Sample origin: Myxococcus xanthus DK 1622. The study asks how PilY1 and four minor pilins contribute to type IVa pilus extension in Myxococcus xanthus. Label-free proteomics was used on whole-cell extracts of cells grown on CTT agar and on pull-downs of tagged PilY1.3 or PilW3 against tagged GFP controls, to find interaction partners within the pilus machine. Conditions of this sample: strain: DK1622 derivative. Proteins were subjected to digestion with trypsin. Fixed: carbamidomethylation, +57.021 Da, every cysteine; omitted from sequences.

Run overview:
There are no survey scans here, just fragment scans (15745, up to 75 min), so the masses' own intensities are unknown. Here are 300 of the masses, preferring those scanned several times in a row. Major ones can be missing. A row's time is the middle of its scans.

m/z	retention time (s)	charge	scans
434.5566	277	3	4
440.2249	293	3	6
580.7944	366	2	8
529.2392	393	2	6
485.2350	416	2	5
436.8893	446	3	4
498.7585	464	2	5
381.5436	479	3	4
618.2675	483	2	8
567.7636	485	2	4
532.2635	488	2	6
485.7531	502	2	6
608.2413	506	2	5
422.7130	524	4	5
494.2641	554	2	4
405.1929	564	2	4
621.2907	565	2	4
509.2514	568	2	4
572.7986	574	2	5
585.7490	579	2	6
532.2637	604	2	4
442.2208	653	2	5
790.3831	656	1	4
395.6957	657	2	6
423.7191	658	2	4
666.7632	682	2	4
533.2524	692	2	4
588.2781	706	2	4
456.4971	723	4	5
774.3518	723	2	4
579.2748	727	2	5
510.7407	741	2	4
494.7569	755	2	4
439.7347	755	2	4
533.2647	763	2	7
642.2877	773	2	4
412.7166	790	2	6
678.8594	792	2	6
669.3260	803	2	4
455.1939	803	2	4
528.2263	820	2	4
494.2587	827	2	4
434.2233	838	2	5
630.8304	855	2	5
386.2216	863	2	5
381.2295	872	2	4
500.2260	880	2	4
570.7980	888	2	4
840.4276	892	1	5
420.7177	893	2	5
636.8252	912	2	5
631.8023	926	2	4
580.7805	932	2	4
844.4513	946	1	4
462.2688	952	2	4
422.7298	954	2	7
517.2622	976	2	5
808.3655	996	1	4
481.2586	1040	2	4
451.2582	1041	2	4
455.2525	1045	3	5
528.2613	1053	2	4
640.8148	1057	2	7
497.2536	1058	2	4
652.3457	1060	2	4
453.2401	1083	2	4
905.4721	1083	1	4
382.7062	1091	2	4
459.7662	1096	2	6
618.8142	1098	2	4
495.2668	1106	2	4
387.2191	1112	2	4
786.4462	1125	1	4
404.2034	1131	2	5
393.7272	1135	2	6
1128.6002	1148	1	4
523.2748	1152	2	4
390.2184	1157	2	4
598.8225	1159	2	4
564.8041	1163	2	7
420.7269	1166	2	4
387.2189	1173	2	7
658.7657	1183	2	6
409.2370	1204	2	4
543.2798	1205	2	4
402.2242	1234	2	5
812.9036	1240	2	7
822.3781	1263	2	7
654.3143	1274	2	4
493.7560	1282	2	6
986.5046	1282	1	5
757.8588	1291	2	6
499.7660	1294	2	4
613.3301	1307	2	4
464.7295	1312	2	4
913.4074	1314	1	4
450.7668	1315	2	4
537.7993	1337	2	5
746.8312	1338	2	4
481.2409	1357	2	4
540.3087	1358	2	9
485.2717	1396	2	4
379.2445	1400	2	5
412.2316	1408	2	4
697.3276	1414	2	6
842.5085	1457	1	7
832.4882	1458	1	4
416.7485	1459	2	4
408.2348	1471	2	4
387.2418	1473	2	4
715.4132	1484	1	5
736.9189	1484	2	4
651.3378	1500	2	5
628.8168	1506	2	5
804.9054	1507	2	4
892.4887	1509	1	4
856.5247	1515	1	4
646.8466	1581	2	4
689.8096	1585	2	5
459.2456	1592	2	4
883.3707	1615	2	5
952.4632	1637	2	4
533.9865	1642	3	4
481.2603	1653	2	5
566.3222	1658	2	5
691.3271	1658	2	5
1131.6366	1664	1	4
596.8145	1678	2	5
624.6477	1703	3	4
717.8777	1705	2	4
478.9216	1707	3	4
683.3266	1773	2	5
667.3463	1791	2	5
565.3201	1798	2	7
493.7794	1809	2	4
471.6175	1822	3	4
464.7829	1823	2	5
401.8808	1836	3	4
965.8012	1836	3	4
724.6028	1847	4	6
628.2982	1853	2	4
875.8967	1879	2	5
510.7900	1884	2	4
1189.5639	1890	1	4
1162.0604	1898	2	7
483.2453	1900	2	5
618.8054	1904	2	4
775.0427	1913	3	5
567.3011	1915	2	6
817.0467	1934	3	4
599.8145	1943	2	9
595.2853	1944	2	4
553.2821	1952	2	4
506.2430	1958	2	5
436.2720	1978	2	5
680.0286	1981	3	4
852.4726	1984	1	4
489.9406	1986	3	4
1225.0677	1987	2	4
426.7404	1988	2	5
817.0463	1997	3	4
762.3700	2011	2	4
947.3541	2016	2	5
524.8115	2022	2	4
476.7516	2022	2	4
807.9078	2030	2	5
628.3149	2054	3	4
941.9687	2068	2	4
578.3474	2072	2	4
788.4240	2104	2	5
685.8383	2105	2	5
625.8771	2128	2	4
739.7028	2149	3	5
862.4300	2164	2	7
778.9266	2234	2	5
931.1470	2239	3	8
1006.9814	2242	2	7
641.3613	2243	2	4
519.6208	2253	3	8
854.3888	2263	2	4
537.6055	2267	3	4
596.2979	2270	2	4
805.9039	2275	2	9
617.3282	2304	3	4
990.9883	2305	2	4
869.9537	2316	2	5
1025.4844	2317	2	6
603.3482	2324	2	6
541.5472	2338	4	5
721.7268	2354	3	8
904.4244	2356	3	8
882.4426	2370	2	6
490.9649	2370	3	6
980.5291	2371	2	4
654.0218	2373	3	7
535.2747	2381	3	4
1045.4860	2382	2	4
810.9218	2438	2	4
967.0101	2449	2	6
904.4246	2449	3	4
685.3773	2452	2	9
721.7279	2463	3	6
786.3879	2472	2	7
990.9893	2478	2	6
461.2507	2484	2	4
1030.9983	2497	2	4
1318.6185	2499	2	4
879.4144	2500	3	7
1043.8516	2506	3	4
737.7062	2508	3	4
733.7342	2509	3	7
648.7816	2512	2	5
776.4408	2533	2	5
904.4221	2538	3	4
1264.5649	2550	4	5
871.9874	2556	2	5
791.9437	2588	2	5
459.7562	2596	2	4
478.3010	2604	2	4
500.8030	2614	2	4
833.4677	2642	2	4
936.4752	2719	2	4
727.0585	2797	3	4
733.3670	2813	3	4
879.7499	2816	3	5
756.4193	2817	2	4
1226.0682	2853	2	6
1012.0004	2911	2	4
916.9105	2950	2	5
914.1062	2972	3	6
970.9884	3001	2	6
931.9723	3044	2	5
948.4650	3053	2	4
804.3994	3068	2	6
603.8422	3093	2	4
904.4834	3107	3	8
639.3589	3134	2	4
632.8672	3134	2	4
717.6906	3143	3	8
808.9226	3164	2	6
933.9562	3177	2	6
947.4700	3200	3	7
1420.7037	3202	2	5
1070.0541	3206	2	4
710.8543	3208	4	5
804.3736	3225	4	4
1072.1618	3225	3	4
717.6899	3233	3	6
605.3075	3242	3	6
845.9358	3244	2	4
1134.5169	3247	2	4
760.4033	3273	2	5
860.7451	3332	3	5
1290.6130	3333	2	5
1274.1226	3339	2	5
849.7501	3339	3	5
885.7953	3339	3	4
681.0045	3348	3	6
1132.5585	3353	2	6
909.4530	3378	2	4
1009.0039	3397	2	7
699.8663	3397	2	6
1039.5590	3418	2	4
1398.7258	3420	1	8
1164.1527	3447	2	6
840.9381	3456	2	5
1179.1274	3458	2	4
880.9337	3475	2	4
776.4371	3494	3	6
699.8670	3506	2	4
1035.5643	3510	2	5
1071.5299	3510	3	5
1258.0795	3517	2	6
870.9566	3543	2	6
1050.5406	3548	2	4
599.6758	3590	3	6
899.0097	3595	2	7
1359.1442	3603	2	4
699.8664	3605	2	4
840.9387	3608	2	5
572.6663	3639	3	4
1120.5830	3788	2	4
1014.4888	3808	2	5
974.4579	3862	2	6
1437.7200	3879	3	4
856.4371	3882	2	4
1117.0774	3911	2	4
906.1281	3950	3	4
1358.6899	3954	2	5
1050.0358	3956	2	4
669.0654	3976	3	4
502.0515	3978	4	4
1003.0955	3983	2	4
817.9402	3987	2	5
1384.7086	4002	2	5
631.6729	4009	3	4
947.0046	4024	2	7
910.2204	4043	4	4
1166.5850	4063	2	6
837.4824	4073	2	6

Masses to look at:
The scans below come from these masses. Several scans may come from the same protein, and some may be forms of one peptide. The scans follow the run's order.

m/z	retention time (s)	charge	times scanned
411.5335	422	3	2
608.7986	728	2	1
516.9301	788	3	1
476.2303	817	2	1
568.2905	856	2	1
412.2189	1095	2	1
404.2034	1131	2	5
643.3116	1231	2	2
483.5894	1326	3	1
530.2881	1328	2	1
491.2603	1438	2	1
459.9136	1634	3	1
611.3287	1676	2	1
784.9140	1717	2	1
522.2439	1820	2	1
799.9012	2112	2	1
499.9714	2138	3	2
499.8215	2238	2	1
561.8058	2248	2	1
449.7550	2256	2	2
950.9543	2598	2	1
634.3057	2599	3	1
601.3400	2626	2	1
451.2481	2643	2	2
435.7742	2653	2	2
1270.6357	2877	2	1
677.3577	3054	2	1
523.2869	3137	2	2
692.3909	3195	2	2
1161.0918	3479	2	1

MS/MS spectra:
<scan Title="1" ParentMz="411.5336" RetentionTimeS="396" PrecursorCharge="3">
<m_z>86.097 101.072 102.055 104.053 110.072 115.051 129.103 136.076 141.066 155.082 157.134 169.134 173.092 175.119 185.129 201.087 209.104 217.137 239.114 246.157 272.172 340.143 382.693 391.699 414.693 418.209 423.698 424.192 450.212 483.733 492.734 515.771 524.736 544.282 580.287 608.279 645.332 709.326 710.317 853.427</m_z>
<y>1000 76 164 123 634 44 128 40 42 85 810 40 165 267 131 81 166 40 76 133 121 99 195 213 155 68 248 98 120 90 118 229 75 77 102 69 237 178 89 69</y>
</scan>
Candidates, best first: {"ALMAHTQM(ox)SAR": "confident"}
Protein: ATP-dependent protease subunit HslV (hslV, Q1D802)
Annotated peaks: 175.12 [y1] | 246.16 [y2] | 608.28 [y5] | 709.33 [y6] | 423.70 [y7(2+)] | 524.74 [y9(2+)] | 185.13 [b2] | 544.28 [y5-CH4SO] | 645.33 [y6-CH4SO] | 391.70 [y7-CH4SO(2+)] | 414.69 [y7-H2O(2+)] | 853.43 [y8-CH4SO] | 450.21 [y8-H2O(2+)] | 492.73 [y9-CH4SO(2+)] | 157.13 [a2] | 209.10 [int AH] | 239.11 [int HT] | 340.14 [int MAH] | 86.10 [imm. L/I] | 101.07 [imm. Q] | 104.05 [imm. M] | 110.07 [imm. H]

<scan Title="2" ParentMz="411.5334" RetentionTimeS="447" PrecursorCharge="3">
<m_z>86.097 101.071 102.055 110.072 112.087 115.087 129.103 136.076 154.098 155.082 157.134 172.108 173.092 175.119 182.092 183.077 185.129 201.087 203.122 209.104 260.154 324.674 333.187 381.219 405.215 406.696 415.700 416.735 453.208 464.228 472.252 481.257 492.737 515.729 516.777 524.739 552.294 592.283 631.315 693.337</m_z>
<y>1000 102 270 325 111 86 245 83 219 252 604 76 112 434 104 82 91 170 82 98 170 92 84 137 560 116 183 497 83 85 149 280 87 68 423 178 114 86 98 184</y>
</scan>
The same precursor as scan 1. A modification may sit on another residue here, which would move the fragments between the two sites. The peaks in common include scan 1's b2, y1 and y9(2+).
Candidates, best first: {"ALM(ox)AHTQMSAR": "confident"}
Protein: ATP-dependent protease subunit HslV (hslV, Q1D802)
Annotated peaks: 175.12 [y1] | 333.19 [y3] | 464.23 [y4] | 592.28 [y5] | 693.34 [y6] | 415.70 [y7(2+)] | 524.74 [y9(2+)] | 185.13 [b2] | 406.70 [y7-H2O(2+)] | 492.74 [y9-CH4SO(2+)] | 515.73 [y9-H2O(2+)] | 157.13 [a2] | 209.10 [int AH] | 86.10 [imm. L/I] | 101.07 [imm. Q] | 110.07 [imm. H] | 112.09 [imm. R-NH3]

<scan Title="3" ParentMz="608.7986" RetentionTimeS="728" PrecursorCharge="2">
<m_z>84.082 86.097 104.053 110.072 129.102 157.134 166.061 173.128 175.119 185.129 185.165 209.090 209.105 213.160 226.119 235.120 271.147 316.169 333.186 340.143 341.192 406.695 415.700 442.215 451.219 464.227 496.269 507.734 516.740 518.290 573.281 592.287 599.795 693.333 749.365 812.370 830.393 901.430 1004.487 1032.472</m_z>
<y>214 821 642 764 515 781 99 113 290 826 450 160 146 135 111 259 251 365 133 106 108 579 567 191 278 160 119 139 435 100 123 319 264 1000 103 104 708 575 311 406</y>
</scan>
Compared with scan 2, the neutral mass is about 16.00 Da lighter. Recurring here: scan 2's b2, y1, y3, y4, y5, y6 and y7(2+). Moved by the same mass, divided by the ion's charge: that scan's y9(2+) to 516.74.
Candidates, best first: {"ALMAHTQMSAR": "confident"}
Protein: ATP-dependent protease subunit HslV (hslV, Q1D802)
Annotated peaks: 175.12 [y1] | 333.19 [y3] | 464.23 [y4] | 592.29 [y5] | 693.33 [y6] | 830.39 [y7] | 415.70 [y7(2+)] | 901.43 [y8] | 451.22 [y8(2+)] | 1032.47 [y9] | 516.74 [y9(2+)] | 573.28 [y10(2+)] | 185.13 [b2] | 316.17 [b3] | 406.70 [y7-H2O(2+)] | 442.22 [y8-H2O(2+)] | 507.73 [y9-H2O(2+)] | 157.13 [a2] | 599.80 [precursor-H2O(2+)] | 209.11 [int AH] | 340.14 [int MAH] | 86.10 [imm. L/I] | 104.05 [imm. M] | 110.07 [imm. H]

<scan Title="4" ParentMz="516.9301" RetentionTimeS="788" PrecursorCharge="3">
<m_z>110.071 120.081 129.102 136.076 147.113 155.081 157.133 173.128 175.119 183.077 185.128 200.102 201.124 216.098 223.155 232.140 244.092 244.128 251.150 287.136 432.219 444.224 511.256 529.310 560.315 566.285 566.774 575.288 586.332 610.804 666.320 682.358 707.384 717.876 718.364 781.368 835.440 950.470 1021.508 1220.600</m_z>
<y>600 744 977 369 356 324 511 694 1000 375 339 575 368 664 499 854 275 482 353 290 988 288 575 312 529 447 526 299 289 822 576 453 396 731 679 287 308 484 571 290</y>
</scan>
Candidates, best first: {"LSQAQADQFKAEGR": "confident"}
Protein: Uncharacterized protein (MXAN_4368, Q1D482)
Annotated peaks: 175.12 [y1] | 232.14 [y2] | 432.22 [y4] | 560.32 [y5] | 707.38 [y6] | 835.44 [y7] | 950.47 [y8] | 1021.51 [y9] | 511.26 [y9(2+)] | 575.29 [y10(2+)] | 1220.60 [y11] | 610.80 [y11(2+)] | 201.12 [b2] | 566.29 [y10-H2O(2+)] | 566.77 [y10-NH3(2+)] | 666.32 [y12-NH3(2+)] | 173.13 [a2] | 200.10 [int QA] | 216.10 [int SQ] | 244.09 [int DQ] | 287.14 [int SQA] | 120.08 [imm. F]

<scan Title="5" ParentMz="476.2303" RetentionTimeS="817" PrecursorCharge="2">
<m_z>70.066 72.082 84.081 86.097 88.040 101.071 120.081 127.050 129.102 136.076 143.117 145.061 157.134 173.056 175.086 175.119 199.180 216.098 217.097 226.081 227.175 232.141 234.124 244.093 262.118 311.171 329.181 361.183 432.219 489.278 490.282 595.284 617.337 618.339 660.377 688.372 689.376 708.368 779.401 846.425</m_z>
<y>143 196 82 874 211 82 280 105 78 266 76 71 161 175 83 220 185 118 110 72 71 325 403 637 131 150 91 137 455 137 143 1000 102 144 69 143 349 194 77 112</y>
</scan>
Candidates, best first: {"GDALYAEGR": "confident"}
Protein: Tetratricopeptide repeat protein (MXAN_6891, Q1CX67)
Annotated peaks: 175.12 [y1] | 232.14 [y2] | 361.18 [y3] | 432.22 [y4] | 595.28 [y5] | 708.37 [y6] | 779.40 [y7] | 173.06 [b2] | 244.09 [b3] | 226.08 [b3-H2O] | 145.06 [a2] | 216.10 [a3] | 86.10 [imm. L/I] | 88.04 [imm. D] | 136.08 [imm. Y]

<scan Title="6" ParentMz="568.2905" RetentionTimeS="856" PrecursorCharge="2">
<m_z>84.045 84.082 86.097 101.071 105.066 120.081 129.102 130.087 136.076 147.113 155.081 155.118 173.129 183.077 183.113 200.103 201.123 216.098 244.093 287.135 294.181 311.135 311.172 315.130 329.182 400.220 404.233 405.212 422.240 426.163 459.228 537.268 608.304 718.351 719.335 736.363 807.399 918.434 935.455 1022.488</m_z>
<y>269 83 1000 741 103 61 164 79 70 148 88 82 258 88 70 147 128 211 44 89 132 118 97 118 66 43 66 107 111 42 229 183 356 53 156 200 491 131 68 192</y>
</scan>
Compared with scan 4, the neutral mass is about 413.20 Da lighter. Shared peaks include that scan's b2. Shifted by that mass: that scan's y5 to 147.11 (y1 here), y6 to 294.18 (y2 here), y7 to 422.24 (y3 here), y8 to 537.27 (y4 here), y9 to 608.30 (y5 here).
Candidates, best first: {"LSQAQADQFK": "confident"}
Protein: Uncharacterized protein (MXAN_4368, Q1D482)
Annotated peaks: 147.11 [y1] | 294.18 [y2] | 422.24 [y3] | 537.27 [y4] | 608.30 [y5] | 736.36 [y6] | 807.40 [y7] | 935.46 [y8] | 1022.49 [y9] | 201.12 [b2] | 329.18 [b3] | 400.22 [b4] | 129.10 [y1-H2O] | 130.09 [y1-NH3] | 405.21 [y3-NH3] | 718.35 [y6-H2O] | 719.34 [y6-NH3] | 918.43 [y8-NH3] | 459.23 [y8-H2O(2+)] | 183.11 [b2-H2O] | 311.17 [b3-H2O] | 173.13 [a2] | 200.10 [int QA] | 216.10 [int SQ] | 244.09 [int DQ] | 287.14 [int SQA] | 315.13 [int QAD] | 84.05 [imm. Q-NH3] | 84.08 [imm. K-NH3] | 86.10 [imm. L/I] | 101.07 [imm. Q] | 120.08 [imm. F]

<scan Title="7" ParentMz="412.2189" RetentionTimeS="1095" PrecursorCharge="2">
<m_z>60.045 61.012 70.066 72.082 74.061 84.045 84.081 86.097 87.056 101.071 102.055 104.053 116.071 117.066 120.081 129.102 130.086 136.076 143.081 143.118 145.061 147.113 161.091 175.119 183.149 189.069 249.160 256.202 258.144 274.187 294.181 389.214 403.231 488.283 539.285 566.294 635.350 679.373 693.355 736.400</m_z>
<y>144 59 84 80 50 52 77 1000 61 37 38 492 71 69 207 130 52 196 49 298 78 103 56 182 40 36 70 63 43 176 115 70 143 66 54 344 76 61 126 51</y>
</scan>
Candidates, best first: {"SGLYEVR": "confident"}
Protein: Tetratricopeptide repeat protein (MXAN_6891, Q1CX67)
Annotated peaks: 175.12 [y1] | 274.19 [y2] | 403.23 [y3] | 566.29 [y4] | 679.37 [y5] | 736.40 [y6] | 145.06 [b2] | 258.14 [b3] | 60.05 [a1] | 117.07 [a2] | 72.08 [imm. V] | 84.05 [imm. E-H2O] | 86.10 [imm. L/I] | 102.06 [imm. E] | 136.08 [imm. Y]

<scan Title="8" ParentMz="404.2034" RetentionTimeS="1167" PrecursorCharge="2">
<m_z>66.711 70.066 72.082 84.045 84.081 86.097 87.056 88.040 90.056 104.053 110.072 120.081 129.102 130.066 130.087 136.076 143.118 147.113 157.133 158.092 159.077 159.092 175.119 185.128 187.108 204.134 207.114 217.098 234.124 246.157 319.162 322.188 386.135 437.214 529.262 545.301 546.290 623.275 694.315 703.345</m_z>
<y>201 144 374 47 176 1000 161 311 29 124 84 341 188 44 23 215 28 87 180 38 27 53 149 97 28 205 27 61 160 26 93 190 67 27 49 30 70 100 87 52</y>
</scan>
Candidates, best first: {"NFNLDGK": "probable"}
Protein: Terpene synthase (MXAN_6247, Q1CYZ7)
Annotated peaks: 147.11 [y1] | 204.13 [y2] | 319.16 [y3] | 546.29 [y5] | 129.10 [y1-H2O] | 130.09 [y1-NH3] | 187.11 [y2-NH3] | 529.26 [y5-NH3] | 87.06 [a1] | 234.12 [a2] | 84.08 [imm. K-NH3] | 86.10 [imm. L/I] | 88.04 [imm. D] | 120.08 [imm. F]

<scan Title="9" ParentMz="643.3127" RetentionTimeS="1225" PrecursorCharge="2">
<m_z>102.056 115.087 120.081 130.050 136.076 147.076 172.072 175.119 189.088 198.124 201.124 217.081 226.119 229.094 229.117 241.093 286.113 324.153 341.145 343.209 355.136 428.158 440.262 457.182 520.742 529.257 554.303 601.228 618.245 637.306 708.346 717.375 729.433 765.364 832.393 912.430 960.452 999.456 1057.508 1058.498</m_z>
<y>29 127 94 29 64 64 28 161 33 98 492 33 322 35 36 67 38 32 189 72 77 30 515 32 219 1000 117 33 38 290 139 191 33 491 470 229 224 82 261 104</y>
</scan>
Candidates, best first: {"DLPQDYNPPAR": "confident"}
Protein: Tetratricopeptide repeat protein (MXAN_6891, Q1CX67)
Annotated peaks: 175.12 [y1] | 343.21 [y3] | 440.26 [y4] | 554.30 [y5] | 717.38 [y6] | 832.39 [y7] | 960.45 [y8] | 1057.51 [y9] | 529.26 [y9(2+)] | 229.12 [b2] | 520.74 [y9-NH3(2+)] | 201.12 [a2] | 198.12 [int PQ-CO] | 226.12 [int PQ] | 341.15 [int PQD] | 136.08 [imm. Y]

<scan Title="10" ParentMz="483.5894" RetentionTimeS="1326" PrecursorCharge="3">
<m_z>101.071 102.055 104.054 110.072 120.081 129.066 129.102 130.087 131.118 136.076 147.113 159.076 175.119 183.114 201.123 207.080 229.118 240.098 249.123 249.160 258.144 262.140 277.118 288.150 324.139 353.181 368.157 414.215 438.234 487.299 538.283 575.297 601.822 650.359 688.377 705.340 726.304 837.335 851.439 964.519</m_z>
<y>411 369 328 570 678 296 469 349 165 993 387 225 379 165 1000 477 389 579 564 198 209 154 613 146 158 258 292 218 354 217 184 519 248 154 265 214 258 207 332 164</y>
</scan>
Candidates, best first: {"VEQQLYIHYQK": "confident"}
Protein: Membrane protein (MXAN_4075, Q1D520)
Annotated peaks: 147.11 [y1] | 438.23 [y3] | 575.30 [y4] | 288.15 [y4(2+)] | 688.38 [y5] | 851.44 [y6] | 964.52 [y7] | 229.12 [b2] | 129.10 [y1-H2O] | 130.09 [y1-NH3] | 258.14 [y2-NH3] | 538.28 [y8-NH3(2+)] | 201.12 [a2] | 414.22 [int YIH] | 101.07 [imm. Q] | 102.06 [imm. E] | 110.07 [imm. H] | 136.08 [imm. Y]

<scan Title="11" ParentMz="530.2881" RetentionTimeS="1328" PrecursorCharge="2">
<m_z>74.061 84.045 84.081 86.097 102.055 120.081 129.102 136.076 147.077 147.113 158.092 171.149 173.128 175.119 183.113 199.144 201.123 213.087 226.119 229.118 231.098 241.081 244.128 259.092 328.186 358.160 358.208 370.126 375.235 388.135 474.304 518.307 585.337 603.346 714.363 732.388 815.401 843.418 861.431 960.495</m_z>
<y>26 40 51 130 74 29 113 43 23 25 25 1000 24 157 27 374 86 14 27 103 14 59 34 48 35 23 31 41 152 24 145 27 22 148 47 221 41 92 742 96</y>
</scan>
Candidates, best first: {"VVM(ox)PAGSARR": "unlikely"}
Protein: DNA repair protein RadA (radA, Q1DCW0), if the peptide is right
Annotated peaks: 175.12 [y1] | 861.43 [y8] | 960.50 [y9] | 199.14 [b2] | 158.09 [y1-NH3] | 843.42 [y8-H2O] | 171.15 [a2] | 226.12 [int PAG]

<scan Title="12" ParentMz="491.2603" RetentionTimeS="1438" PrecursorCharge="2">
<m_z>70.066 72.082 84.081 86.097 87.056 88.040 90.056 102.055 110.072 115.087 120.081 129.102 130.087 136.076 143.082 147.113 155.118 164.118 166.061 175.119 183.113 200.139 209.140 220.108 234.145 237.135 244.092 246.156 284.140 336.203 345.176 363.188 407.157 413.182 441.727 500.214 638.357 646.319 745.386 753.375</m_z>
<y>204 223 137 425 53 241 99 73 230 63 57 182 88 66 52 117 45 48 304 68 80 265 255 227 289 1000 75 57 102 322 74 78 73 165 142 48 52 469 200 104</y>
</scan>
Candidates, best first: {"VHVPWESK": "confident"}
Protein: Uncharacterized protein (MXAN_2426, Q1D9M7)
Annotated peaks: 147.11 [y1] | 234.15 [y2] | 363.19 [y3] | 646.32 [y5] | 745.39 [y6] | 441.73 [y7(2+)] | 237.14 [b2] | 336.20 [b3] | 129.10 [y1-H2O] | 130.09 [y1-NH3] | 345.18 [y3-H2O] | 209.14 [a2] | 284.14 [int PW] | 413.18 [int PWE] | 500.21 [int PWES] | 70.07 [imm. P] | 72.08 [imm. V] | 84.08 [imm. K-NH3] | 102.06 [imm. E] | 110.07 [imm. H]

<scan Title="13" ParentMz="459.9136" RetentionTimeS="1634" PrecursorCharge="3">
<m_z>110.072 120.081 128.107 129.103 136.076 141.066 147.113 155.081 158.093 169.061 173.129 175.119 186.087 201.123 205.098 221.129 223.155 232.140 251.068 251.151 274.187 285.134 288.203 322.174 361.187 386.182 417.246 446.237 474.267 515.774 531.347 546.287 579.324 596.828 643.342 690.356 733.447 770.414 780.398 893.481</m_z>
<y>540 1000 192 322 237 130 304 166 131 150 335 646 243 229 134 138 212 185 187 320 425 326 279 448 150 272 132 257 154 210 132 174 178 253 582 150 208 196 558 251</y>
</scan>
Candidates, best first: {"VTFHIHPEELR": "confident"}
Protein: Membrane protein (MXAN_4075, Q1D520)
Annotated peaks: 175.12 [y1] | 288.20 [y2] | 417.25 [y3] | 546.29 [y4] | 643.34 [y5] | 322.17 [y5(2+)] | 780.40 [y6] | 893.48 [y7] | 515.77 [y8(2+)] | 201.12 [b2] | 158.09 [y1-NH3] | 173.13 [a2] | 223.16 [int HI-CO] | 251.15 [int HI] | 285.13 [int FH] | 386.18 [int TFH] | 110.07 [imm. H] | 120.08 [imm. F]

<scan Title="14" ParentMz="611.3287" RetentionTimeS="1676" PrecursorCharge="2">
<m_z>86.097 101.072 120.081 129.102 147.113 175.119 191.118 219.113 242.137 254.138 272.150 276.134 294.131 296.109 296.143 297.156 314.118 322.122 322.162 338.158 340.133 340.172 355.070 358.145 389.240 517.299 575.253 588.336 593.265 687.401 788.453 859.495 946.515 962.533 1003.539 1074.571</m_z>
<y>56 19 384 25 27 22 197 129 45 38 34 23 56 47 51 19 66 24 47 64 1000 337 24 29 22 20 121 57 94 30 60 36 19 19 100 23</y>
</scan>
Candidates, best first: {"FAGSATVAQLEK": "confident"}
Protein: Tetratricopeptide repeat protein (MXAN_6891, Q1CX67)
Annotated peaks: 147.11 [y1] | 389.24 [y3] | 517.30 [y4] | 588.34 [y5] | 687.40 [y6] | 788.45 [y7] | 859.50 [y8] | 1003.54 [y10] | 1074.57 [y11] | 219.11 [b2] | 276.13 [b3] | 946.52 [b10] | 129.10 [y1-H2O] | 191.12 [a2] | 86.10 [imm. L/I] | 101.07 [imm. Q] | 120.08 [imm. F]

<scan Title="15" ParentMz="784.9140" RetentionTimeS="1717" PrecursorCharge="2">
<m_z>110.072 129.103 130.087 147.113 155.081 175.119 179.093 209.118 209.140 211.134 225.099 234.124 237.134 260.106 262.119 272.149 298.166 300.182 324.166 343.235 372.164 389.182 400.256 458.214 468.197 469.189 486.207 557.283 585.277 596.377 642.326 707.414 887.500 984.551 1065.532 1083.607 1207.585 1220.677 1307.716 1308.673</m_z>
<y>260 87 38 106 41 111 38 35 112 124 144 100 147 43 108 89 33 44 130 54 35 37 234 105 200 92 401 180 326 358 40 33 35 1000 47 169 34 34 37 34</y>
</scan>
Candidates, best first: {"NFSHVPYQPVGPVK": "confident"}
Protein: Terpene synthase (MXAN_6247, Q1CYZ7)
Annotated peaks: 147.11 [y1] | 343.24 [y3] | 400.26 [y4] | 596.38 [y6] | 887.50 [y8] | 984.55 [y9] | 1083.61 [y10] | 1220.68 [y11] | 1307.72 [y12] | 262.12 [b2] | 486.21 [b4] | 585.28 [b5] | 129.10 [y1-H2O] | 130.09 [y1-NH3] | 707.41 [y7-NH3] | 468.20 [b4-H2O] | 469.19 [b4-NH3] | 234.12 [a2] | 458.21 [a4] | 557.28 [a5] | 155.08 [int GP] | 209.14 [int HV-CO] | 225.10 [int SH] | 237.13 [int HV] | 324.17 [int SHV] | 372.16 [int FSH] | 389.18 [int PYQ] | 642.33 [int PYQPVG] | 110.07 [imm. H]

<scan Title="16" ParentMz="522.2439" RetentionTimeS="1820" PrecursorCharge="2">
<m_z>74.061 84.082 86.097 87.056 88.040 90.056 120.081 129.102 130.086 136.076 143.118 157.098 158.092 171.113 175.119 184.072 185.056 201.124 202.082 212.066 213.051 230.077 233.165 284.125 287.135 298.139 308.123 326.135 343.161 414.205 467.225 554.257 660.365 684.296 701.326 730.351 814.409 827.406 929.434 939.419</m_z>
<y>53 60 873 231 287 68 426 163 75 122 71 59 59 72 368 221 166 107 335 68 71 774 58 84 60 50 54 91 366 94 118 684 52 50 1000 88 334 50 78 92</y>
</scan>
Candidates, best first: {"NDLFSYER": "confident"}
Protein: Terpene synthase (MXAN_6247, Q1CYZ7)
Annotated peaks: 175.12 [y1] | 467.23 [y3] | 554.26 [y4] | 701.33 [y5] | 814.41 [y6] | 929.43 [y7] | 230.08 [b2] | 343.16 [b3] | 158.09 [y1-NH3] | 287.14 [y2-NH3] | 684.30 [y5-NH3] | 212.07 [b2-H2O] | 213.05 [b2-NH3] | 326.14 [b3-NH3] | 87.06 [a1] | 202.08 [a2] | 86.10 [imm. L/I] | 88.04 [imm. D] | 120.08 [imm. F] | 136.08 [imm. Y]

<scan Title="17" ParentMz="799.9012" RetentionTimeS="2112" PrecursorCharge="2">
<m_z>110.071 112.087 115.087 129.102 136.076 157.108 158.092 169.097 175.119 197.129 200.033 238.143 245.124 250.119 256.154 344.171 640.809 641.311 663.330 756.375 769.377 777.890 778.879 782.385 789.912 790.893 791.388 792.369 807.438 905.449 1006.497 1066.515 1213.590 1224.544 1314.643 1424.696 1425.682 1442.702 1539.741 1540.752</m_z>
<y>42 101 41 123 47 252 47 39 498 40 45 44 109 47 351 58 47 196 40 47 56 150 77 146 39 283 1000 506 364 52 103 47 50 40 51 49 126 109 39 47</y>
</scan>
Candidates, best first: {"RQTFGSDLTMSLSR": "confident"}
Protein: Terpene synthase (MXAN_6247, Q1CYZ7)
Annotated peaks: 175.12 [y1] | 807.44 [y7] | 1066.52 [y10] | 1213.59 [y11] | 1314.64 [y12] | 1442.70 [y13] | 792.37 [b7] | 905.45 [b8] | 1006.50 [b9] | 1224.54 [b11] | 1424.70 [b13] | 157.11 [y1-H2O] | 158.09 [y1-NH3] | 245.12 [y2-NH3] | 1425.68 [y13-NH3] | 790.89 [precursor-H2O(2+)] | 791.39 [precursor-NH3(2+)] | 112.09 [imm. R-NH3]

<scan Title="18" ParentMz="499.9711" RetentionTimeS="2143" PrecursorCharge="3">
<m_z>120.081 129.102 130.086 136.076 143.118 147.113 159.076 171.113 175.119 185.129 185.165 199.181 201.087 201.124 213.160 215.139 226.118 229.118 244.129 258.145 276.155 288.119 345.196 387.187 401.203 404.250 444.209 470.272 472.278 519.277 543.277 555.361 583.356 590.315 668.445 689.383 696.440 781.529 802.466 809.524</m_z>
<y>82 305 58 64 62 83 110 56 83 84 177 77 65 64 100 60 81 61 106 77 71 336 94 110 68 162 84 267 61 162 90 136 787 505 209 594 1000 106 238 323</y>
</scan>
Candidates, best first: {"RLEALLIVADKEK": "confident"}
Protein: ATP-dependent protease subunit HslV (hslV, Q1D802)
Annotated peaks: 147.11 [y1] | 276.16 [y2] | 404.25 [y3] | 519.28 [y4] | 590.32 [y5] | 689.38 [y6] | 345.20 [y6(2+)] | 802.47 [y7] | 470.27 [b4] | 583.36 [b5] | 696.44 [b6] | 809.52 [b7] | 129.10 [y1-H2O] | 130.09 [y1-NH3] | 258.15 [y2-H2O] | 555.36 [a5] | 668.45 [a6] | 781.53 [a7] | 143.12 [int VA-CO] | 171.11 [int VA] | 185.13 [int AL] | 185.17 [int IV-CO] | 201.09 [int EA] | 213.16 [int IV] | 244.13 [int DK] | 444.21 [int ADKE]

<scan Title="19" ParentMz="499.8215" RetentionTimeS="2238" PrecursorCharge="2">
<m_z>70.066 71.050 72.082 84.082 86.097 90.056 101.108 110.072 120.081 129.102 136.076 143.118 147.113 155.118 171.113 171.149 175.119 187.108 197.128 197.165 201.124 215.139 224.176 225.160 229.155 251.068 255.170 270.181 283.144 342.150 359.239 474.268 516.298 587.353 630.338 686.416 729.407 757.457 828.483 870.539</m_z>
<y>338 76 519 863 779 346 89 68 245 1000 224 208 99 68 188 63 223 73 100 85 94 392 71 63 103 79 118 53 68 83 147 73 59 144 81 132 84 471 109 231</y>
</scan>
Candidates, best first: {"KLAVLDALR": "confident"}
Protein: PilN (pilN, Q306N5)
Annotated peaks: 175.12 [y1] | 359.24 [y3] | 474.27 [y4] | 587.35 [y5] | 686.42 [y6] | 757.46 [y7] | 870.54 [y8] | 224.18 [b2-H2O] | 225.16 [b2-NH3] | 101.11 [a1] | 72.08 [imm. V] | 84.08 [imm. K-NH3] | 86.10 [imm. L/I]

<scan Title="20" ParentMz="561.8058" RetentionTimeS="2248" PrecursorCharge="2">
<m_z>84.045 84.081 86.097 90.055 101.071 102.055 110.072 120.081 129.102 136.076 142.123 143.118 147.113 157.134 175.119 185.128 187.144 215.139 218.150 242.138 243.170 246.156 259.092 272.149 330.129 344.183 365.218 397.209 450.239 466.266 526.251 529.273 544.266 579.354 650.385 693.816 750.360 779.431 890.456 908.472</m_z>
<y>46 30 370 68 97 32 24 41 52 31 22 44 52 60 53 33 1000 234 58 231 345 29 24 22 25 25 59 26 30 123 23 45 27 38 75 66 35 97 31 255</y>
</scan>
Candidates, best first: {"TLEEAITFAK": "confident"}
Protein: Tetratricopeptide repeat protein (MXAN_6891, Q1CX67)
Annotated peaks: 147.11 [y1] | 218.15 [y2] | 365.22 [y3] | 466.27 [y4] | 579.35 [y5] | 650.39 [y6] | 779.43 [y7] | 908.47 [y8] | 215.14 [b2] | 344.18 [b3] | 544.27 [b5] | 129.10 [y1-H2O] | 890.46 [y8-H2O] | 526.25 [b5-H2O] | 187.14 [a2] | 157.13 [int AI-CO] | 185.13 [int AI] | 259.09 [int EE] | 330.13 [int EEA] | 84.05 [imm. E-H2O] | 84.08 [imm. K-NH3] | 86.10 [imm. L/I] | 102.06 [imm. E] | 120.08 [imm. F]

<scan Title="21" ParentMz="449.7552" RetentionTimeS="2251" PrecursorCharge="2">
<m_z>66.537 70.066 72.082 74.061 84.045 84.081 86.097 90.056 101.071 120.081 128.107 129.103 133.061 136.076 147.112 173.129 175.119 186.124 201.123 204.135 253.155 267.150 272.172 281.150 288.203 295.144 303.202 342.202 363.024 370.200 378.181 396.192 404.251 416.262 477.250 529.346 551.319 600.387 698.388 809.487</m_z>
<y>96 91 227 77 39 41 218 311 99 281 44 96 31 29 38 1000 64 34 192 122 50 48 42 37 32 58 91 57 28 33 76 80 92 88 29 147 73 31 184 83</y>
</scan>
Candidates, best first: {"TVFFTVGK": "confident"}
Protein: Uncharacterized protein (MXAN_2426, Q1D9M7)
Annotated peaks: 147.11 [y1] | 204.14 [y2] | 303.20 [y3] | 404.25 [y4] | 551.32 [y5] | 698.39 [y6] | 201.12 [b2] | 129.10 [y1-H2O] | 186.12 [y2-H2O] | 477.25 [b4-H2O] | 74.06 [a1] | 173.13 [a2] | 267.15 [int FF-CO] | 295.14 [int FF] | 378.18 [int FFT-H2O] | 396.19 [int FFT] | 72.08 [imm. V] | 84.08 [imm. K-NH3] | 120.08 [imm. F]

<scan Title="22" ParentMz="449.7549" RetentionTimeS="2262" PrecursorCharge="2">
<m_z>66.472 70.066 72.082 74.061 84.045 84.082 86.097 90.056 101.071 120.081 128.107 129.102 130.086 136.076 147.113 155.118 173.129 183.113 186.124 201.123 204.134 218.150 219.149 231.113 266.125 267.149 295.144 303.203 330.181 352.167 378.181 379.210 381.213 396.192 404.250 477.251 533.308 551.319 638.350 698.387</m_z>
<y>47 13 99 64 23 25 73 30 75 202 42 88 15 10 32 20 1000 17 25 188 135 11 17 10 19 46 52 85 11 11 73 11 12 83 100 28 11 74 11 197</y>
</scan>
The same precursor as scan 21 and at about the same time. The peaks in common include that scan's b2, y1, y2, y3, y4, y5 and y6.
Candidates, best first: {"TVFFTVGK": "confident"}
Protein: Uncharacterized protein (MXAN_2426, Q1D9M7)
Annotated peaks: 147.11 [y1] | 204.13 [y2] | 303.20 [y3] | 404.25 [y4] | 551.32 [y5] | 698.39 [y6] | 201.12 [b2] | 129.10 [y1-H2O] | 130.09 [y1-NH3] | 186.12 [y2-H2O] | 533.31 [y5-H2O] | 183.11 [b2-H2O] | 330.18 [b3-H2O] | 477.25 [b4-H2O] | 74.06 [a1] | 173.13 [a2] | 267.15 [int FF-CO] | 295.14 [int FF] | 378.18 [int FFT-H2O] | 396.19 [int FFT] | 72.08 [imm. V] | 84.08 [imm. K-NH3] | 120.08 [imm. F]

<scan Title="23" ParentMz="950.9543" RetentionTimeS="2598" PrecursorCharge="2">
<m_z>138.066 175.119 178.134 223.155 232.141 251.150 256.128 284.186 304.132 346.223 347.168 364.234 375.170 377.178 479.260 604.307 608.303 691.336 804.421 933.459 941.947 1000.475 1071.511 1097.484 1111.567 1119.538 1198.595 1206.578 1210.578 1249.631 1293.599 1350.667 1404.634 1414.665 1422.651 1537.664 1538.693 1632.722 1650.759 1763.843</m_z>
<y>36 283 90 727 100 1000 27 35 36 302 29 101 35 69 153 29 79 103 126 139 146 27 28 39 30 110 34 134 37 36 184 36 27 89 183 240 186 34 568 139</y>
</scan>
Candidates, best first: {"HLLDESSWELSNISDR": "confident"}
Protein: Terpene synthase (MXAN_6247, Q1CYZ7)
Annotated peaks: 175.12 [y1] | 377.18 [y3] | 604.31 [y5] | 691.34 [y6] | 804.42 [y7] | 933.46 [y8] | 1119.54 [y9] | 1206.58 [y10] | 1293.60 [y11] | 1422.65 [y12] | 1537.66 [y13] | 1650.76 [y14] | 1763.84 [y15] | 251.15 [b2] | 364.23 [b3] | 479.26 [b4] | 608.30 [b5] | 1097.48 [b9] | 1210.58 [b10] | 1404.63 [y12-H2O] | 346.22 [b3-H2O] | 223.16 [a2] | 941.95 [precursor-H2O(2+)]
Apparently also in the isolation window: TAMALTGNAALLDSSYM(ox)R, charge 2, m/z 951.46; its peaks: 304.13 [b3] | 375.17 [b4] | 1000.48 [y8] | 1071.51 [y9] | 1414.67 [y13]

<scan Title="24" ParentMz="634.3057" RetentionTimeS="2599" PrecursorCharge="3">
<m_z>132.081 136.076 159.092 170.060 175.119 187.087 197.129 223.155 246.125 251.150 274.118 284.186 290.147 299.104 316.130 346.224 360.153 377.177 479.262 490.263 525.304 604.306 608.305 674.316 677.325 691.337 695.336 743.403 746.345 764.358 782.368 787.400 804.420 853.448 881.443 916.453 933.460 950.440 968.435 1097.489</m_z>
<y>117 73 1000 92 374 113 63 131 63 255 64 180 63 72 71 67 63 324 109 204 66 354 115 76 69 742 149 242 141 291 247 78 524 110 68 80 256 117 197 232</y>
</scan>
The same neutral mass as scan 23, in a different charge state and at about the same time. Recurring here: that scan's b5, b9, y1, y3, y5, y6, y7 and y8.
Candidates, best first: {"HLLDESSWELSNISDR": "confident"}
Protein: Terpene synthase (MXAN_6247, Q1CYZ7)
Annotated peaks: 175.12 [y1] | 290.15 [y2] | 377.18 [y3] | 490.26 [y4] | 604.31 [y5] | 691.34 [y6] | 804.42 [y7] | 933.46 [y8] | 251.15 [b2] | 479.26 [b4] | 608.31 [b5] | 695.34 [b6] | 782.37 [b7] | 1097.49 [b9] | 360.15 [y3-NH3] | 674.32 [y6-NH3] | 787.40 [y7-NH3] | 346.22 [b3-H2O] | 677.33 [b6-H2O] | 764.36 [b7-H2O] | 950.44 [b8-H2O] | 223.16 [a2] | 246.13 [int SW-CO] | 274.12 [int SW] | 316.13 [int WE] | 159.09 [imm. W]

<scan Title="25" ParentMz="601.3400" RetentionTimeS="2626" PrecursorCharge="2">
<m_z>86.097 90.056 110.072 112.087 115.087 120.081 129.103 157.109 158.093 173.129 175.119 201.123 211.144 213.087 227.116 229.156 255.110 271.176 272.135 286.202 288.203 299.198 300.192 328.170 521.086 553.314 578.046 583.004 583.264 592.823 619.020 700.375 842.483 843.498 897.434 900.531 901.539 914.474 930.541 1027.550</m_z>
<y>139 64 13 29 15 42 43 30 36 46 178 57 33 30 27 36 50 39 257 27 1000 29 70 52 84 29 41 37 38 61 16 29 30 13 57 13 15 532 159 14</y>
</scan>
Candidates, best first: {"RDPLAFVDLR": "confident"}
Protein: Uncharacterized protein (MXAN_2426, Q1D9M7)
Annotated peaks: 175.12 [y1] | 288.20 [y2] | 930.54 [y8] | 272.14 [b2] | 553.31 [b5] | 700.38 [b6] | 914.47 [b8] | 1027.55 [b9] | 157.11 [y1-H2O] | 158.09 [y1-NH3] | 271.18 [y2-NH3] | 255.11 [b2-NH3] | 592.82 [precursor-NH3(2+)] | 211.14 [int PL] | 213.09 [int DP] | 86.10 [imm. L/I] | 112.09 [imm. R-NH3] | 120.08 [imm. F]

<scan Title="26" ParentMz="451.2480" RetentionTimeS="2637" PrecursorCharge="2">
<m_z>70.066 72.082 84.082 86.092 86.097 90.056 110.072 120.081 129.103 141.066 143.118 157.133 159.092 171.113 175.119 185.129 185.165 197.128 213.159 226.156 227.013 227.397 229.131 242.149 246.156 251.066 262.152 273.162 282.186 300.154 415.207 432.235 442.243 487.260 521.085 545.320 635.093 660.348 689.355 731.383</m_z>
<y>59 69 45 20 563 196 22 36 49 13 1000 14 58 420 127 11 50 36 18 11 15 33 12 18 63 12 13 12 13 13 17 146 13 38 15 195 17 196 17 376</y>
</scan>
Candidates, best first: {"GLADLWAR": "confident"}
Protein: Terpene synthase (MXAN_6247, Q1CYZ7)
Annotated peaks: 175.12 [y1] | 246.16 [y2] | 432.24 [y3] | 545.32 [y4] | 273.16 [y4(2+)] | 660.35 [y5] | 731.38 [y6] | 171.11 [b2] | 242.15 [b3] | 229.13 [y2-NH3] | 415.21 [y3-NH3] | 143.12 [a2] | 442.24 [precursor-H2O(2+)] | 157.13 [int LA-CO] | 185.13 [int LA] | 300.15 [int LAD] | 86.10 [imm. L/I] | 159.09 [imm. W]

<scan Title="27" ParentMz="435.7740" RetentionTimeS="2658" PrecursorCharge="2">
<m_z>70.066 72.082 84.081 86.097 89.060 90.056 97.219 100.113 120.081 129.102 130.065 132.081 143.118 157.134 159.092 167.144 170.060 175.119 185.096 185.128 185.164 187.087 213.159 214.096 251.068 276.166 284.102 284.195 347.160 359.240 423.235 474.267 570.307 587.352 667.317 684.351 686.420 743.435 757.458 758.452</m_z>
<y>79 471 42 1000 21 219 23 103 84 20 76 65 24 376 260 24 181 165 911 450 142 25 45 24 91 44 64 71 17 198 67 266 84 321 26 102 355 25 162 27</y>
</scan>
Against scan 19, the neutral mass is about 128.10 Da lighter. The peaks in common include that scan's y1, y3, y4, y5, y6 and y7.
Candidates, best first: {"LAVLDALR": "confident"}
Protein: PilN (pilN, Q306N5)
Annotated peaks: 175.12 [y1] | 359.24 [y3] | 474.27 [y4] | 587.35 [y5] | 686.42 [y6] | 757.46 [y7] | 185.13 [b2] | 284.20 [b3] | 157.13 [a2] | 185.16 [int VL-CO] | 213.16 [int VL] | 72.08 [imm. V] | 86.10 [imm. L/I]

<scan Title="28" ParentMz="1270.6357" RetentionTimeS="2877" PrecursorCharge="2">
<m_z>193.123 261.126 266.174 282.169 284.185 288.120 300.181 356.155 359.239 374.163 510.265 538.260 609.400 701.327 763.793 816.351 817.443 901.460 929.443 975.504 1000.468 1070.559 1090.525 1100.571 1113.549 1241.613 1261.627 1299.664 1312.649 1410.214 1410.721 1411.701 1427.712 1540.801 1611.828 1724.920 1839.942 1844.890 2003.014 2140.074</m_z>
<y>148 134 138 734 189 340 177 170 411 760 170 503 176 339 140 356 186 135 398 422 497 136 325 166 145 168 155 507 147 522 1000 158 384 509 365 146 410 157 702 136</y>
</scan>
Candidates, best first: {"SAEIHYDLALQAQQAGELQDALR": "confident"}
Protein: Social gliding motility protein Tgl (tgl, Q1D7T6)
Annotated peaks: 359.24 [y3] | 901.46 [y8] | 1100.57 [y10] | 1299.66 [y12] | 1427.71 [y13] | 1540.80 [y14] | 1611.83 [y15] | 1724.92 [y16] | 1839.94 [y17] | 2003.01 [y18] | 2140.07 [y19] | 288.12 [b3] | 538.26 [b5] | 701.33 [b6] | 816.35 [b7] | 929.44 [b8] | 1000.47 [b9] | 1113.55 [b10] | 1241.61 [b11] | 1312.65 [b12] | 510.27 [a5] | 1261.63 [precursor-H2O(2+)]

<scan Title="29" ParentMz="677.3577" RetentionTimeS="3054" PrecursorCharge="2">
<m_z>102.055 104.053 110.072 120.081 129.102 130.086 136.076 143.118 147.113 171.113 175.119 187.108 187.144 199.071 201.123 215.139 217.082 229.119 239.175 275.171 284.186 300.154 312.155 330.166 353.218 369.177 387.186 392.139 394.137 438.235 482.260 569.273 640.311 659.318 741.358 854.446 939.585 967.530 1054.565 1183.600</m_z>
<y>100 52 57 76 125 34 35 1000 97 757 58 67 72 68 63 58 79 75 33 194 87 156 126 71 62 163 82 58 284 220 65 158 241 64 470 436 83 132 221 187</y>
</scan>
Candidates, best first: {"AVESLLTAMYGAK": "confident"}
Protein: Tetratricopeptide repeat protein (MXAN_6891, Q1CX67)
Annotated peaks: 147.11 [y1] | 275.17 [y3] | 438.24 [y4] | 569.27 [y5] | 640.31 [y6] | 741.36 [y7] | 854.45 [y8] | 967.53 [y9] | 1054.57 [y10] | 1183.60 [y11] | 171.11 [b2] | 300.15 [b3] | 387.19 [b4] | 129.10 [y1-H2O] | 130.09 [y1-NH3] | 201.12 [y2-NH3] | 369.18 [b4-H2O] | 482.26 [b5-H2O] | 143.12 [a2] | 187.14 [int LT-CO] | 199.07 [int ES-H2O] | 215.14 [int LT] | 217.08 [int ES] | 229.12 [int VE] | 312.16 [int ESL-H2O] | 330.17 [int ESL] | 102.06 [imm. E] | 104.05 [imm. M] | 136.08 [imm. Y]

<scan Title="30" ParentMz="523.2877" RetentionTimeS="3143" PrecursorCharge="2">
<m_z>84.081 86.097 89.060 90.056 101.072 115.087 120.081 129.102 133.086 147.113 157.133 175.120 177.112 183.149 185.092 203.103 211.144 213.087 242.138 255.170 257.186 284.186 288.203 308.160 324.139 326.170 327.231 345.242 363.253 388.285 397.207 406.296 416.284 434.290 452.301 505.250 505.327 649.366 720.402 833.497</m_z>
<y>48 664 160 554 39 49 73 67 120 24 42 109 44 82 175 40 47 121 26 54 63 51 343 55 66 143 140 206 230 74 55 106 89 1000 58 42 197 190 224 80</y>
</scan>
Relative to scan 25, this peptide measures about 156.10 Da lighter. Shared peaks include scan 25's y1 and y2. Shifted by that mass: scan 25's b5 to 397.21 (b4 here).
Candidates, best first: {"DPLAFVDLR": "confident"}
Protein: Uncharacterized protein (MXAN_2426, Q1D9M7)
Annotated peaks: 175.12 [y1] | 288.20 [y2] | 649.37 [y5] | 720.40 [y6] | 213.09 [b2] | 326.17 [b3] | 397.21 [b4] | 308.16 [b3-H2O] | 185.09 [a2] | 86.10 [imm. L/I] | 120.08 [imm. F]

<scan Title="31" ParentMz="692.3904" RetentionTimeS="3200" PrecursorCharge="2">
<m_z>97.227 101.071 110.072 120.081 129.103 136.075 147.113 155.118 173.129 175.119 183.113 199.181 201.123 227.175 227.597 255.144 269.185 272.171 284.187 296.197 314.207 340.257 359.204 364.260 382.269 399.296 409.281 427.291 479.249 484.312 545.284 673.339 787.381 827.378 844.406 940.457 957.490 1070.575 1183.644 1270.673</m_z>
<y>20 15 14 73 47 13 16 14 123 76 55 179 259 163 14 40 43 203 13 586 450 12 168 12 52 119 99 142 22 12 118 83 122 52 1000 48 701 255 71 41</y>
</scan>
Candidates, best first: {"LLNQNMLLTAPR": "unlikely", "LGLKESRDAAAPR": "unlikely"}
More than one peptide fits the precursor and some of the fragments.
Protein: Conserved domain protein (MXAN_6362, Q1CYN7), if the peptide is right
Annotated peaks (first sequence): 175.12 [y1] | 272.17 [y2] | 1270.67 [y11] | 227.18 [b2] | 255.14 [y2-NH3] | 199.18 [a2] | 101.07 [imm. Q]

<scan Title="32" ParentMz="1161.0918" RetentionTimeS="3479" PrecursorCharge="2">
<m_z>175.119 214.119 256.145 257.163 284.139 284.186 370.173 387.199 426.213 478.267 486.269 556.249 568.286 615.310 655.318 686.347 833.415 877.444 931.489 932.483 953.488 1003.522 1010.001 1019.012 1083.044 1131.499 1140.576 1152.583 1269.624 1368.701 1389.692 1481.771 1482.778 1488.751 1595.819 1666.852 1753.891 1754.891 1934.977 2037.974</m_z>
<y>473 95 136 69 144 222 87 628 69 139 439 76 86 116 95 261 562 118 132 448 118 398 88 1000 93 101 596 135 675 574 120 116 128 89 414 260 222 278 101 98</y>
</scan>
Candidates, best first: {"VGGAPWSANLVEHAVFAEVPDR": "confident"}
Protein: Terpene synthase (MXAN_6247, Q1CYZ7)
Annotated peaks: 175.12 [y1] | 387.20 [y3] | 486.27 [y4] | 615.31 [y5] | 686.35 [y6] | 833.42 [y7] | 932.48 [y8] | 1003.52 [y9] | 1140.58 [y10] | 1269.62 [y11] | 1368.70 [y12] | 1481.77 [y13] | 1595.82 [y14] | 1666.85 [y15] | 1753.89 [y16] | 877.44 [y16(2+)] | 1019.01 [y18(2+)] | 1083.04 [y20(2+)] | 214.12 [b3] | 568.29 [b6] | 655.32 [b7] | 953.49 [b10] | 1389.69 [b14] | 1488.75 [b15] | 1934.98 [b19] | 370.17 [y3-NH3] | 1010.00 [y18-H2O(2+)] | 1152.58 [precursor-NH3(2+)] | 256.15 [int PW-CO] | 284.14 [int PW] | 556.25 [int PWSAN] | 1482.78 [y13 13C] | 1754.89 [y16 13C]

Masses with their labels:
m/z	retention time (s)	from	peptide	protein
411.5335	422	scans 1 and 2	ALM(ox)AHTQMSAR	hslV
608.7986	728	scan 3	ALMAHTQMSAR	hslV
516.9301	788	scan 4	LSQAQADQFKAEGR	Uncharacterized protein (Q1D482)
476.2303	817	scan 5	GDALYAEGR	Tetratricopeptide repeat protein (Q1CX67)
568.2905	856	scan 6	LSQAQADQFK	Uncharacterized protein (Q1D482)
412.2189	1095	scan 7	SGLYEVR	Tetratricopeptide repeat protein (Q1CX67)
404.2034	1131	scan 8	NFNLDGK	Terpene synthase (Q1CYZ7)
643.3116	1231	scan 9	DLPQDYNPPAR	Tetratricopeptide repeat protein (Q1CX67)
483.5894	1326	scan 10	VEQQLYIHYQK	Membrane protein (Q1D520)
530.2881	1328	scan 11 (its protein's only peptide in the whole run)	VVM(ox)PAGSARR (only a guess)	radA, if the peptide is right (rests on one peptide)
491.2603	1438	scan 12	VHVPWESK	Uncharacterized protein (Q1D9M7)
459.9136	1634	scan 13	VTFHIHPEELR	Membrane protein (Q1D520)
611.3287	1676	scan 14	FAGSATVAQLEK	Tetratricopeptide repeat protein (Q1CX67)
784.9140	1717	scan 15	NFSHVPYQPVGPVK	Terpene synthase (Q1CYZ7)
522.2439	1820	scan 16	NDLFSYER	Terpene synthase (Q1CYZ7)
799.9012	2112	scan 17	RQTFGSDLTMSLSR	Terpene synthase (Q1CYZ7)
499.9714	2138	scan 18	RLEALLIVADKEK	hslV
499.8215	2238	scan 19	KLAVLDALR	pilN
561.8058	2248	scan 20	TLEEAITFAK	Tetratricopeptide repeat protein (Q1CX67)
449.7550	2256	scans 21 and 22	TVFFTVGK	Uncharacterized protein (Q1D9M7)
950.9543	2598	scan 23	HLLDESSWELSNISDR	Terpene synthase (Q1CYZ7)
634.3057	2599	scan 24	HLLDESSWELSNISDR	Terpene synthase (Q1CYZ7)
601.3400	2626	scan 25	RDPLAFVDLR	Uncharacterized protein (Q1D9M7)
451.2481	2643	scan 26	GLADLWAR	Terpene synthase (Q1CYZ7)
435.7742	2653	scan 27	LAVLDALR	pilN
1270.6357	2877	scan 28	SAEIHYDLALQAQQAGELQDALR	tgl
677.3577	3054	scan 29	AVESLLTAMYGAK	Tetratricopeptide repeat protein (Q1CX67)
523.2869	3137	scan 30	DPLAFVDLR	Uncharacterized protein (Q1D9M7)
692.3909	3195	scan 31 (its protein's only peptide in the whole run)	LLNQNMLLTAPR (only a guess)	Conserved domain protein (Q1CYN7), if the peptide is right (rests on one peptide)
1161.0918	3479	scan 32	VGGAPWSANLVEHAVFAEVPDR	Terpene synthase (Q1CYZ7)

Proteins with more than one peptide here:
- Scans 1, 2, 3 and 18: 2 peptides of ATP-dependent protease subunit HslV (hslV, Q1D802). These scans cover residues 94-106 and 139-149 of its 175 residues.
- Scans 4 and 6: 2 peptides of Uncharacterized protein (MXAN_4368, Q1D482). These scans cover residues 72-85 of its 133 residues.
- Scans 5, 7, 9, 14, 20 and 29: 6 peptides of Tetratricopeptide repeat protein (MXAN_6891, Q1CX67). These scans cover residues 129-140, 163-171, 196-208, 279-285, 352-362 and 415-424 of its 451 residues.
- Scans 8, 15, 16, 17, 23, 24, 26 and 32: 7 peptides of Terpene synthase (MXAN_6247, Q1CYZ7). These scans cover residues 167-182, 197-218, 240-247, 376-389, 519-526, 573-586 and 680-686 of its 755 residues.
- Scans 10 and 13: 2 peptides of Membrane protein (MXAN_4075, Q1D520). These scans cover residues 628-638 and 1007-1017 of its 1200 residues.
- Scans 12, 21, 22, 25 and 30: 4 peptides of Uncharacterized protein (MXAN_2426, Q1D9M7). These scans cover residues 210-217, 239-248 and 256-263 of its 545 residues.
- Scans 19 and 27: 2 peptides of PilN (pilN, Q306N5). These scans cover residues 85-93 of its 225 residues.